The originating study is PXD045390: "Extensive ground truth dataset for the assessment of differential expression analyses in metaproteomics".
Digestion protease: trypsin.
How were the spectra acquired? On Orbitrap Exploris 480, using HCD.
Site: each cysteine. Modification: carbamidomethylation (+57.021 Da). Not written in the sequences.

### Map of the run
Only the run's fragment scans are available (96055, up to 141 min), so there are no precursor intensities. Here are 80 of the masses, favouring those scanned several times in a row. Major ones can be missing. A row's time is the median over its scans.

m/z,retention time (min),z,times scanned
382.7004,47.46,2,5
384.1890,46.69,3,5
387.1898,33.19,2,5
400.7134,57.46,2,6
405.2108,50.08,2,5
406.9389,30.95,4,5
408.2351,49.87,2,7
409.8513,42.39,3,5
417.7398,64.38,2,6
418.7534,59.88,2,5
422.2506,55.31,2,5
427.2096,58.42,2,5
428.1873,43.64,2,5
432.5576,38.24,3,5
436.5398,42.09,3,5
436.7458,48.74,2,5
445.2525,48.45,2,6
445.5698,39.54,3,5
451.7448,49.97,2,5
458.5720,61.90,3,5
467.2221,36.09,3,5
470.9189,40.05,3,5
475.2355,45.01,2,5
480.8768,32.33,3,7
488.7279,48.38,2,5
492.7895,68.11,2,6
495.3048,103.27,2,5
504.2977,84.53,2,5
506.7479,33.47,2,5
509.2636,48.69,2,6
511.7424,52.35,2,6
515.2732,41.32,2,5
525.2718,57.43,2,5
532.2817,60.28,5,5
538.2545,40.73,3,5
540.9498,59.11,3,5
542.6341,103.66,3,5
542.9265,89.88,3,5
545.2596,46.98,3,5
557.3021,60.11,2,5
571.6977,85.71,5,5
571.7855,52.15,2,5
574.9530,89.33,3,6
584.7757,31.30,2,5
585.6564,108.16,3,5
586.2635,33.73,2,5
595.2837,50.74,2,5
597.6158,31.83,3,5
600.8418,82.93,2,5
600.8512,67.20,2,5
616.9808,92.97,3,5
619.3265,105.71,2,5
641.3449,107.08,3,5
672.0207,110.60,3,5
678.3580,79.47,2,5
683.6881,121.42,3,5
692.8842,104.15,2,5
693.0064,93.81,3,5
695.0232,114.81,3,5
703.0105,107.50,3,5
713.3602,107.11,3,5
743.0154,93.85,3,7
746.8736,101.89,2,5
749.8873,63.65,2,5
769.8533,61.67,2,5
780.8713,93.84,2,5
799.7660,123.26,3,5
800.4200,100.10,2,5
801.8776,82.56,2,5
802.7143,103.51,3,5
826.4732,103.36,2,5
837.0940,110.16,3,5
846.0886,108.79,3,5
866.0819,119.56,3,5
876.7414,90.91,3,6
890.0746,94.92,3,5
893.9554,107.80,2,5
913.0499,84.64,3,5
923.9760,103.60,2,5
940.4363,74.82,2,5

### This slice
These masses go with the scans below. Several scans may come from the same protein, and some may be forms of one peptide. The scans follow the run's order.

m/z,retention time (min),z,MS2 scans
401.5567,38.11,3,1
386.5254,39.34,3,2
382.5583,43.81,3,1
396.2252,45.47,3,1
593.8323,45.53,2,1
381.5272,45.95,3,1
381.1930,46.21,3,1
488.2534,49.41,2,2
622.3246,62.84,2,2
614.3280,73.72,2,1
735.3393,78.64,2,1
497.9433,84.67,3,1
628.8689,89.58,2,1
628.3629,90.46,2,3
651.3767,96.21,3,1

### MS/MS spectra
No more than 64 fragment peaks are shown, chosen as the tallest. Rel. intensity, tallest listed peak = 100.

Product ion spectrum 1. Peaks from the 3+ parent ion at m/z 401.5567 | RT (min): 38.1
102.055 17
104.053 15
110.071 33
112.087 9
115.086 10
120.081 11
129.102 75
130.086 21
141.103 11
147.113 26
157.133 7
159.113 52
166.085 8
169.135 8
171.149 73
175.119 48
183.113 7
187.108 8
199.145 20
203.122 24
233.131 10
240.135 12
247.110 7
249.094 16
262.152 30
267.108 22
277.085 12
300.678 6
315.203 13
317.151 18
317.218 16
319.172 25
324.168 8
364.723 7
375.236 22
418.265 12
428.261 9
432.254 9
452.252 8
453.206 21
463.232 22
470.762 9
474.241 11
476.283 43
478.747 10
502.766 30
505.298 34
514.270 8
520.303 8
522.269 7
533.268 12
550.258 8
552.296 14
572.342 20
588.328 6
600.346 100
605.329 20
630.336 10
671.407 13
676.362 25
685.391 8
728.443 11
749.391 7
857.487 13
Peak labels:
- 175.119: y1 +R
- 319.172: y3 +SG
- 432.254: y4 +I
- 600.346: y6 +PA
- 300.678: y6 2+
- 728.443: y7 +K
- 364.723: y7 2+
- 857.487: y8 +E
- 502.766: y9 2+ +M[Oxidation]
- 552.296: y10 2+ +V
- 199.145: b2 +VV
- 470.762: y9-CH4SO 2+
- 171.149: a2
- 102.055: imm(E)
- 104.053: imm(M)
- 112.087: imm(R-NH3)
Proposed peptide: VVM[Oxidation]EKPAISGR [99%]
Further peaks fit a co-eluting peptide: M[Oxidation]IEHAETLSR/3 at m/z 401.53, with y2 262.152, y3 375.236, y4 476.283, y5 605.329, y6 676.362

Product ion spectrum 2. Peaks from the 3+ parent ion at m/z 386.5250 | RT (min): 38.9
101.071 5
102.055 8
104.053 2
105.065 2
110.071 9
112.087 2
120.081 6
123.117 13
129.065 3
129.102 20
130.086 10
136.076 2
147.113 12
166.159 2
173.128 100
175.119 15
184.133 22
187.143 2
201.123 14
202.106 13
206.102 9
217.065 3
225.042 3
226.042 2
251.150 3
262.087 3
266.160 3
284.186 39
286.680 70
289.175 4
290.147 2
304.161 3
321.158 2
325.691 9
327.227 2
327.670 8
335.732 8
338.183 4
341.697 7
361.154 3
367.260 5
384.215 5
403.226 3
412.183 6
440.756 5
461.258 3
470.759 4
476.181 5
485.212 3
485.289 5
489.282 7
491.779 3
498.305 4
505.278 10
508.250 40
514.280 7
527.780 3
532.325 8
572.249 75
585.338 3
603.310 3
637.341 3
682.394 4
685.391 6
Peak labels:
- 147.113: y1 +K
- 498.305: y4 +TIH
- 585.338: y5 +S
- 682.394: y6 +P
- 341.697: y6 2+
- 262.087: b2 +M[Oxidation]N
- 361.154: b3 +V
- 476.181: b4 +D
- 129.102: y1-H2O
- 130.086: y1-NH3
- 266.160: y2-H2O
- 412.183: b4-CH4SO
- 104.053: imm(M)
- 110.071: imm(H)
Proposed peptide: M[Oxidation]NVDPSTIHK [90%]

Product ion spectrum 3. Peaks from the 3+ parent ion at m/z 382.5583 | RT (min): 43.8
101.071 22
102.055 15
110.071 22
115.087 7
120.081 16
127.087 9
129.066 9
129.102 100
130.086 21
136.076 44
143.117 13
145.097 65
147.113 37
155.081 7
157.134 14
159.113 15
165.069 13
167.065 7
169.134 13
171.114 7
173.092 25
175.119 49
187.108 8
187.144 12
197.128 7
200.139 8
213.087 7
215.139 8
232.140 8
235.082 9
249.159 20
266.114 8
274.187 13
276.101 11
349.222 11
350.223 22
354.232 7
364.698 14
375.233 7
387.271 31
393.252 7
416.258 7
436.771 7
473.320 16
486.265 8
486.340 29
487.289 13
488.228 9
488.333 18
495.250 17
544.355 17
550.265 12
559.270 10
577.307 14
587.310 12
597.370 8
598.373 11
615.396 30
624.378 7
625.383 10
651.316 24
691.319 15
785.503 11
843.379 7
Peak labels:
- 175.119: y1 +R
- 473.320: y4 +GLK
- 544.355: y5 +A
- 615.396: y6 +A
- 785.503: y8 +GL
- 393.252: y8 2+
- 436.771: y9 2+ +S
- 487.289: y10 2+ +T
- 173.092: b2 +TA
- 200.139: y3-NH3 2+
- 598.373: y6-NH3
- 155.081: b2-H2O
- 145.097: a2
Proposed peptide: TATSGLAAGLKR [99%]

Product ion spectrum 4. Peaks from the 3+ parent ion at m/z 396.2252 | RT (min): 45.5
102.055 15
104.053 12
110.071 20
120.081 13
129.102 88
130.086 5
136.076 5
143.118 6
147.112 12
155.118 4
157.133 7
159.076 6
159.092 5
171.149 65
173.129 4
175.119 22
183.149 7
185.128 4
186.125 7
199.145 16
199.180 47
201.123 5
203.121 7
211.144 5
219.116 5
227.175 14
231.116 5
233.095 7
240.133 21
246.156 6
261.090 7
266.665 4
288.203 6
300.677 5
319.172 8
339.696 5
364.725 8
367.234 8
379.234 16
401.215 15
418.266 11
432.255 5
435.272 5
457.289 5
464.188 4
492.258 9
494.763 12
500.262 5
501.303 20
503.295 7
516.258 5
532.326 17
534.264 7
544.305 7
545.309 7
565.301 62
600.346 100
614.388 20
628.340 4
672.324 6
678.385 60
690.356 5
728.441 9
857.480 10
Against scan 1, the neutral mass is about 15.99 Da lighter. The peaks in common include scan 1's y1, y3, y4, y6, y6 2+, y7, y7 2+ and y8. Shifted by that mass, divided by the ion's charge: that scan's y9 2+ to 494.763, y10 2+ to 544.305.
Peak labels:
- 175.119: y1 +R
- 319.172: y3 +SG
- 432.255: y4 +I
- 503.295: y5 +A
- 600.346: y6 +P
- 300.677: y6 2+
- 728.441: y7 +K
- 364.725: y7 2+
- 857.480: y8 +E
- 494.763: y9 2+ +M
- 544.305: y10 2+ +V
- 199.145: b2 +VV
- 171.149: a2
- 102.055: imm(E)
- 104.053: imm(M)
Proposed peptide: VVMEKPAISGR [99%]

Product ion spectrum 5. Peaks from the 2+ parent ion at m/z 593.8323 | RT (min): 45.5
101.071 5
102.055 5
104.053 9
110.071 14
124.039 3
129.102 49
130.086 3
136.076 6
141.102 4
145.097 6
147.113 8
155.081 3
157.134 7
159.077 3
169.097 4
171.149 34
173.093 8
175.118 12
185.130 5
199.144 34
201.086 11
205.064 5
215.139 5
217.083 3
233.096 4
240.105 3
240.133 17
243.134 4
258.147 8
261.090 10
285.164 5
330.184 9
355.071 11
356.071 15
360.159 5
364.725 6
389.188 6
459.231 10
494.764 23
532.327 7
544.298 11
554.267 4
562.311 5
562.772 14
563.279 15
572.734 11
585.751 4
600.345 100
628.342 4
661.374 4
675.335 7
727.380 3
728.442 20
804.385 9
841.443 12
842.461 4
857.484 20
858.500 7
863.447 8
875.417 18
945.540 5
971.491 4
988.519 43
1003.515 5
Same neutral mass as scan 4, in a different charge state and at about the same time. Shared peaks include that scan's b2, y1, y6, y7, y7 2+, y8, y9 2+ and y10 2+.
Peak labels:
- 175.118: y1 +R
- 600.345: y6
- 728.442: y7 +K
- 364.725: y7 2+
- 857.484: y8 +E
- 988.519: y9 +M
- 494.764: y9 2+
- 544.298: y10 2+ +V
- 199.144: b2 +VV
- 330.184: b3 +M
- 459.231: b4 +E
- 971.491: y9-NH3
- 171.149: a2
- 141.102: int. PA-CO
- 157.134: int. AI-CO
- 169.097: int. PA
- 185.130: int. AI
- 233.096: int. ME-CO
- 240.133: int. EK-H2O
- 258.147: int. EK
- 261.090: int. ME
- 360.159: int. VME
- 102.055: imm(E)
- 104.053: imm(M)
Proposed peptide: VVMEKPAISGR [99%]

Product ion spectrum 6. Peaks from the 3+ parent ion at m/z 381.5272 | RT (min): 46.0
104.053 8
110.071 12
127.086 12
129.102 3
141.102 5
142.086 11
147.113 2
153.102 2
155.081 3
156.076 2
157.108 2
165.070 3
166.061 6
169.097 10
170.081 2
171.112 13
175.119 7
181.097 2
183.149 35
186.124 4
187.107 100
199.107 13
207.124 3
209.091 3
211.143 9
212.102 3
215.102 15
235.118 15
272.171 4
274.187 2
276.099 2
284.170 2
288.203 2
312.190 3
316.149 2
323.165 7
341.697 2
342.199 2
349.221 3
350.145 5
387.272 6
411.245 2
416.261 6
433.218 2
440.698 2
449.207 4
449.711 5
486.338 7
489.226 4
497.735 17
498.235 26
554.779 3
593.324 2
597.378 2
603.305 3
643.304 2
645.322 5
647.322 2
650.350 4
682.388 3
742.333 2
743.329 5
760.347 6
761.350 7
Peak labels: none made
Proposed peptide: no peptide assigned

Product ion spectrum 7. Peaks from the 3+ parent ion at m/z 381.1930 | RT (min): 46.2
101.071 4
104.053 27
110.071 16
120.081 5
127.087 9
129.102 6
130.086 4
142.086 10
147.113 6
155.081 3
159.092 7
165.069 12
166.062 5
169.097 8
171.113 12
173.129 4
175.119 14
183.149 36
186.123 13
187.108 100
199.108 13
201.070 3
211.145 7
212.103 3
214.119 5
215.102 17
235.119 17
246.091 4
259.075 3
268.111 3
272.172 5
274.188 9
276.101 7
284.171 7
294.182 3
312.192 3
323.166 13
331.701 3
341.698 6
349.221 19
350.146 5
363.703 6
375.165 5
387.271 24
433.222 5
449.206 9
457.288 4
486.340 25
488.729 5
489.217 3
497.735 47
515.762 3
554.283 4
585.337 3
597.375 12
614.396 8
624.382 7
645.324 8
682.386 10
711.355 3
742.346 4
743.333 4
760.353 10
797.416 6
Compared with scan 2, this peptide measures about 16.00 Da lighter. Shared peaks include scan 2's y1, y5, y6 and y6 2+. Moved by the same mass: that scan's b2 to 246.091.
Peak labels:
- 147.113: y1 +K
- 284.171: y2 +H
- 585.337: y5 +STI
- 682.386: y6 +P
- 341.698: y6 2+
- 797.416: y7 +D
- 246.091: b2 +MN
- 129.102: y1-H2O
- 130.086: y1-NH3
- 104.053: imm(M)
- 110.071: imm(H)
Proposed peptide: MNVDPSTIHK [90%]

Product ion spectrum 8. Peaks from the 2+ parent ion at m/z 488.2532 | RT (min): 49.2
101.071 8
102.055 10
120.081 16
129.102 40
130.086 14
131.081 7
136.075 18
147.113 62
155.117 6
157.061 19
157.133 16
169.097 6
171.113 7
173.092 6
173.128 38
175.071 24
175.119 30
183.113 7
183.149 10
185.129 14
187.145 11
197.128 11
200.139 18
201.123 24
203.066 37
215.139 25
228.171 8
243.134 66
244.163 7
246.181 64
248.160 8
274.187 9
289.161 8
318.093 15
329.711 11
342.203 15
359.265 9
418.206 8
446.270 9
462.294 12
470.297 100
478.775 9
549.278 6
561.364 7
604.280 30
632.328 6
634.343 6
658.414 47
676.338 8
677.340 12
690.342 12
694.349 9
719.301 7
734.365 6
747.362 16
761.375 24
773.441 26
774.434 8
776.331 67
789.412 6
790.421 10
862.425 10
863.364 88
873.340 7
Peak labels:
- 147.113: y1 +K
- 248.160: y2 +T
- 462.294: y4 +TI
- 561.364: y5 +V
- 658.414: y6 +P
- 329.711: y6 2+
- 773.441: y7 +D
- 203.066: b2 +SD
- 318.093: b3 +D
- 129.102: y1-H2O
- 130.086: y1-NH3
- 175.071: a2
Proposed peptide: SDDPVTITK [99%]
Further peaks fit a co-eluting peptide: LSGDWENR/2 at m/z 488.73, with y1 175.119, b2 201.123, y2 289.161, y3 418.206, y4 604.280, y6 776.331, y7 863.364

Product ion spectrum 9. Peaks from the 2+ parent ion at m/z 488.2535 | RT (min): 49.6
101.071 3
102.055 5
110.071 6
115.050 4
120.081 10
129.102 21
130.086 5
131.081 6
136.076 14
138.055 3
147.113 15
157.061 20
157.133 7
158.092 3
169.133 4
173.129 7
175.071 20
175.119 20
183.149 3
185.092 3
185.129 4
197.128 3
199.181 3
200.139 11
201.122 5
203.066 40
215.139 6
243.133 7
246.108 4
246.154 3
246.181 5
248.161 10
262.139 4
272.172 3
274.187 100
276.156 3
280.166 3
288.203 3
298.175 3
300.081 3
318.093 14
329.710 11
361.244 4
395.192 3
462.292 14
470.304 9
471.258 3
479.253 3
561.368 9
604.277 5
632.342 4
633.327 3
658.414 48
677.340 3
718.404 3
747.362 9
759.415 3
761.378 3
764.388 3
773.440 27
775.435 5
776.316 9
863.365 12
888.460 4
Same precursor as scan 8 and at about the same time. The peaks in common include scan 8's b2, b3, y1, y2, y4, y6, y6 2+ and y7.
Peak labels:
- 147.113: y1 +K
- 248.161: y2 +T
- 361.244: y3 +I
- 462.292: y4 +T
- 658.414: y6 +PV
- 329.710: y6 2+
- 773.440: y7 +D
- 888.460: y8 +D
- 203.066: b2 +SD
- 318.093: b3 +D
- 129.102: y1-H2O
- 130.086: y1-NH3
- 300.081: b3-H2O
- 175.071: a2
- 479.253: prec-H2O 2+
- 280.166: int. PVT-H2O
- 298.175: int. PVT
Proposed peptide: SDDPVTITK [99%]

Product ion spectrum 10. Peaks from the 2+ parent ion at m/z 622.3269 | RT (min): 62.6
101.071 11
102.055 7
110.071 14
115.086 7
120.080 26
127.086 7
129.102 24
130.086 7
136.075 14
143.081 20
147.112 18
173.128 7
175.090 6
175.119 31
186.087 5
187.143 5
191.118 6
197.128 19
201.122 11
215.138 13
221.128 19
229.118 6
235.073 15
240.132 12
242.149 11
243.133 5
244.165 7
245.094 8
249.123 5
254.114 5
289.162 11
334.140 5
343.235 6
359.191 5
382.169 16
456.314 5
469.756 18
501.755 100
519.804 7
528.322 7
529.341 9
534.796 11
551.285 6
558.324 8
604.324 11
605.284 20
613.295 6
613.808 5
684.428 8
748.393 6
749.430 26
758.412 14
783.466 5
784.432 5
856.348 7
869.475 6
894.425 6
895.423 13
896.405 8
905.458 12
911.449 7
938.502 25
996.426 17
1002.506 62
Peak labels:
- 175.119: y1 +R
- 529.341: y5
- 758.412: y7 +ND
- 905.458: y8 +M[Oxidation]
- 1002.506: y9 +P
- 501.755: y9 2+
- 551.285: y10 2+ +V
- 143.081: b2 +AA
- 242.149: b3 +V
- 938.502: y9-CH4SO
- 469.756: y9-CH4SO 2+
- 115.086: a2
- 613.808: prec-NH3 2+
Proposed peptide: AAVPM[Oxidation]NDGLIAR [99%]

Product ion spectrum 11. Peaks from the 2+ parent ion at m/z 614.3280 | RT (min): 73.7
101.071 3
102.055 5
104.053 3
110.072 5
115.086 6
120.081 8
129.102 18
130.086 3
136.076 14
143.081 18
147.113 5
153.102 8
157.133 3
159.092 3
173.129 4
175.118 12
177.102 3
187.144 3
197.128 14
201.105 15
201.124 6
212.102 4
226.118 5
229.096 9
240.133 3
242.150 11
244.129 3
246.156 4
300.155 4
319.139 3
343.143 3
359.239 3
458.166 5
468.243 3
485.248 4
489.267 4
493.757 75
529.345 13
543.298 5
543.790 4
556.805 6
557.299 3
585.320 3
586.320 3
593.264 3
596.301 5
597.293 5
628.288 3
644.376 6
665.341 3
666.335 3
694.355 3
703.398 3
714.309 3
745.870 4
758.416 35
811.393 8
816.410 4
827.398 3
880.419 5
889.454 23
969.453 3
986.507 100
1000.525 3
Compared with scan 10, this peptide measures about 16.00 Da lighter. Shared peaks include scan 10's b2, b3, y1, y5 and y7. Shifted by that mass, divided by the ion's charge: that scan's y8 to 889.454, y9 to 986.507, y9 2+ to 493.757.
Peak labels:
- 175.118: y1 +R
- 246.156: y2 +A
- 359.239: y3 +I
- 529.345: y5 +GL
- 644.376: y6 +D
- 758.416: y7 +N
- 889.454: y8 +M
- 986.507: y9 +P
- 493.757: y9 2+
- 143.081: b2 +AA
- 242.150: b3 +V
- 485.248: y9-NH3 2+
- 115.086: a2
- 197.128: int. VP
- 343.143: int. PMN
- 104.053: imm(M)
Proposed peptide: AAVPMNDGLIAR [99%]

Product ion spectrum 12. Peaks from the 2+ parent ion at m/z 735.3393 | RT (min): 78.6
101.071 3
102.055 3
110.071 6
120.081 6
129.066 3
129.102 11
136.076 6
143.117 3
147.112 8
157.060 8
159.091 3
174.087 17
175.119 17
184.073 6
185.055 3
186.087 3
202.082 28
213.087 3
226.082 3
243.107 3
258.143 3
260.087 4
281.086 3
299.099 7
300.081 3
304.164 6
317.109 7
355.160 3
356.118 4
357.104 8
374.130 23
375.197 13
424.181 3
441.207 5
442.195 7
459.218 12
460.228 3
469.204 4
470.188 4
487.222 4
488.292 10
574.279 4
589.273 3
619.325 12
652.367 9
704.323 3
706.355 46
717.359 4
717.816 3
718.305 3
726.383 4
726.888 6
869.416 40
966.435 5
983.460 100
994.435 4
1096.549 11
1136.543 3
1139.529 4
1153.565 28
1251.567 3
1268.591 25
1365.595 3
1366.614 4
Peak labels:
- 175.119: y1 +R
- 304.164: y2 +E
- 375.197: y3 +A
- 619.325: y5 +ML
- 706.355: y6 +S
- 869.416: y7 +Y
- 983.460: y8 +N
- 1096.549: y9 +I
- 1153.565: y10 +G
- 1268.591: y11 +D
- 202.082: b2 +NS
- 317.109: b3 +D
- 374.130: b4 +G
- 966.435: y8-NH3
- 1136.543: y10-NH3
- 1251.567: y11-NH3
- 184.073: b2-H2O
- 185.055: b2-NH3
- 299.099: b3-H2O
- 300.081: b3-NH3
- 356.118: b4-H2O
- 357.104: b4-NH3
- 469.204: b5-H2O
- 470.188: b5-NH3
- 174.087: a2
- 260.087: int. SDG
- 102.055: imm(E)
- 136.076: imm(Y)
Proposed peptide: NSDGINYSMLAER [99%]

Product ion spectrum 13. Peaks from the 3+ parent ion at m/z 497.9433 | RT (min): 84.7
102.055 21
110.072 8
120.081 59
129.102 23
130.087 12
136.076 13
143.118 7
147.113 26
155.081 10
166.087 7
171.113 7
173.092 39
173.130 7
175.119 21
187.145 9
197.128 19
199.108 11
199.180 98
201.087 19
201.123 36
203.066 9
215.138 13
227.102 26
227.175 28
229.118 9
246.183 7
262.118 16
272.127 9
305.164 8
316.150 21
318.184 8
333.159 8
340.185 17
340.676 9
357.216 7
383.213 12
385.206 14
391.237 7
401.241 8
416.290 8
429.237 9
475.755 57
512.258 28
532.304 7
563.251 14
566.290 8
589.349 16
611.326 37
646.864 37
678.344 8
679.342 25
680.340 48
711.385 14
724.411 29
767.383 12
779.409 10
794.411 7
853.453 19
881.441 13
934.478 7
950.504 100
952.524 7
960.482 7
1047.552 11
Peak labels:
- 175.119: y1 +R
- 383.213: y3 +AH
- 512.258: y4 +E
- 611.326: y5 +V
- 724.411: y6 +I
- 853.453: y7 +E
- 950.504: y8 +P
- 475.755: y8 2+
- 532.304: y9 2+ +I
- 227.175: b2 +II
- 429.237: b4 +SD
- 199.180: a2
- 401.241: a4
- 316.150: int. ISD
- 340.185: int. IPE
- 102.055: imm(E)
- 110.072: imm(H)
Proposed peptide: IISDIPEIVEAHR [99%]

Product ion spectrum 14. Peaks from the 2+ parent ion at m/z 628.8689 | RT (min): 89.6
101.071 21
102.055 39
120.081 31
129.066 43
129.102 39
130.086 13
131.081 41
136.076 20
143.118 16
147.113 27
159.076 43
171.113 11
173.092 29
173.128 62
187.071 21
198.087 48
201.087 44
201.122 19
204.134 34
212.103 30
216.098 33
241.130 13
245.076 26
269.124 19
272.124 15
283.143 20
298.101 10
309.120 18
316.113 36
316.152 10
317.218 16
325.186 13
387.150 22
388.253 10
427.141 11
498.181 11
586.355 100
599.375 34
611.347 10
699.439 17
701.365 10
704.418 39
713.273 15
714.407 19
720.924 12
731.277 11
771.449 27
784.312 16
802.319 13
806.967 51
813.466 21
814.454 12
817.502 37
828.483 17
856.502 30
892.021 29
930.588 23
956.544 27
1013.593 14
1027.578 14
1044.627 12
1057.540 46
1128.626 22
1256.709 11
Peak labels:
- 147.113: y1 +K
- 704.418: y6
- 817.502: y7 +I
- 930.588: y8 +L
- 1044.627: y9 +N
- 212.103: b2 +NP
- 129.102: y1-H2O
- 130.086: y1-NH3
- 309.120: b3-NH3
- 102.055: imm(E)
Proposed peptide: NPNLITLETIK picked at isotope +1 [99%]

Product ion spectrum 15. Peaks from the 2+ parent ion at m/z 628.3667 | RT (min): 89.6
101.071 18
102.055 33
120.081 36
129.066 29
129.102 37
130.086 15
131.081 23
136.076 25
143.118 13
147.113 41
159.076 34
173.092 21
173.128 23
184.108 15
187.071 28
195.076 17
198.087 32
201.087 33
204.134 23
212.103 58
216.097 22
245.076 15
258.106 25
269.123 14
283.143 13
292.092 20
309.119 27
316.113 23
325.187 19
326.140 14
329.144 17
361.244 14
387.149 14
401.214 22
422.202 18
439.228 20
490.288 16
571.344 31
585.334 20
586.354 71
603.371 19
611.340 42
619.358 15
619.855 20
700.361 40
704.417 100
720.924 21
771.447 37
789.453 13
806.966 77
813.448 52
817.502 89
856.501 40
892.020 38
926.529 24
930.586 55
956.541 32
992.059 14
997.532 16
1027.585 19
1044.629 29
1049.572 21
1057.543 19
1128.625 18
Peak labels:
- 147.113: y1 +K
- 361.244: y3 +TI
- 490.288: y4 +E
- 603.371: y5 +L
- 704.417: y6 +T
- 817.502: y7 +I
- 930.586: y8 +L
- 1044.629: y9 +N
- 571.344: y10 2+ +P
- 212.103: b2 +NP
- 439.228: b4 +NL
- 129.102: y1-H2O
- 130.086: y1-NH3
- 195.076: b2-NH3
- 309.119: b3-NH3
- 422.202: b4-NH3
- 184.108: a2
- 619.358: prec-H2O 2+
- 619.855: prec-NH3 2+
- 325.187: int. PNL
- 102.055: imm(E)
Proposed peptide: NPNLITLETIK [99%]
Further peaks fit a co-eluting peptide: GEAALLDALPER/2 at m/z 627.84, with b2 187.071, b3 258.106, b4 329.144, y3 401.214, y5 585.334, y6 700.361, y7 813.448, y8 926.529

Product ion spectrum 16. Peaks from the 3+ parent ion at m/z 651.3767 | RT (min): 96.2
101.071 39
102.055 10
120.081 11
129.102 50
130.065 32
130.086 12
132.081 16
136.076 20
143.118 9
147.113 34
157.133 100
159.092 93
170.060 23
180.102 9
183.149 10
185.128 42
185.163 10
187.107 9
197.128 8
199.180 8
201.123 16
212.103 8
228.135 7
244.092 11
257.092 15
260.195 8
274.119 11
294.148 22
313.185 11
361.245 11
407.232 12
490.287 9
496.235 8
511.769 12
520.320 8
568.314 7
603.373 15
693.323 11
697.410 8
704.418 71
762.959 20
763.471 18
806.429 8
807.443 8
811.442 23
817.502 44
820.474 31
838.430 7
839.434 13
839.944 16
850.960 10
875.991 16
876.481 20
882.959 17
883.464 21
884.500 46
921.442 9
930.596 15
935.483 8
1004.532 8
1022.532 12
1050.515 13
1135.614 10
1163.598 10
Relative to scan 15, this peptide measures about 696.39 Da heavier. The peaks in common include scan 15's y1, y3, y4, y5, y6, y7 and y8. Moved by the same mass: scan 15's b4 to 1135.614 (b10 here).
Peak labels:
- 147.113: y1 +K
- 260.195: y2 +I
- 361.245: y3 +T
- 490.287: y4 +E
- 603.373: y5 +L
- 704.418: y6 +T
- 817.502: y7 +I
- 930.596: y8 +L
- 762.959: y13 2+
- 820.474: y14 2+ +D
- 884.500: y15 2+ +Q
- 185.128: b2 +AL
- 313.185: b3 +Q
- 811.442: b7
- 1022.532: b9 +PN
- 511.769: b9 2+
- 1135.614: b10 +L
- 568.314: b10 2+
- 129.102: y1-H2O
- 130.086: y1-NH3
- 875.991: y15-NH3 2+
- 1004.532: b9-H2O
- 157.133: a2
- 212.103: int. NP
- 228.135: int. NL
- 244.092: int. QD
- 101.071: imm(Q)
- 102.055: imm(E)
Proposed peptide: ALQDIRNPNLITLETIK [99%]

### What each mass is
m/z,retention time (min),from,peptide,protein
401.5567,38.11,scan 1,VVM[Oxidation]EKPAISGR,Transmembrane protein (Q1MM92)
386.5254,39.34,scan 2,M[Oxidation]NVDPSTIHK,Transmembrane protein (Q1MM92)
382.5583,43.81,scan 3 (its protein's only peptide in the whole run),TATSGLAAGLKR,mcpL (rests on one peptide)
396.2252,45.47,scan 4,VVMEKPAISGR,Transmembrane protein (Q1MM92)
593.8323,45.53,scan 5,VVMEKPAISGR,Transmembrane protein (Q1MM92)
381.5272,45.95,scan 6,no label,-
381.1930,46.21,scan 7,MNVDPSTIHK,Transmembrane protein (Q1MM92)
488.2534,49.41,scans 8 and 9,SDDPVTITK,Transmembrane protein (Q1MM92)
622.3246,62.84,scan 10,AAVPM[Oxidation]NDGLIAR,Transmembrane protein (Q1MM92)
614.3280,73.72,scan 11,AAVPMNDGLIAR,Transmembrane protein (Q1MM92)
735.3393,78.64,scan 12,NSDGINYSMLAER,Transmembrane protein (Q1MM92)
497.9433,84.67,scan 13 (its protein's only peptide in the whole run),IISDIPEIVEAHR,AsnC family transcriptional regulator (Q1MEC4) (rests on one peptide)
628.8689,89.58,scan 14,NPNLITLETIK picked at isotope +1,Transmembrane protein (Q1MM92)
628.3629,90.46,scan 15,NPNLITLETIK,Transmembrane protein (Q1MM92)
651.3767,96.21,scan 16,ALQDIRNPNLITLETIK,Transmembrane protein (Q1MM92)

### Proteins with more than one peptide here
- Scans 1, 2, 4, 5, 7, 8, 9, 10, 11, 12, 14, 15 and 16: 7 peptides of Transmembrane protein (RL0419, Q1MM92, Rhizobium johnstonii). These scans cover residues 75-127, 174-182 and 209-218 of its 221 residues.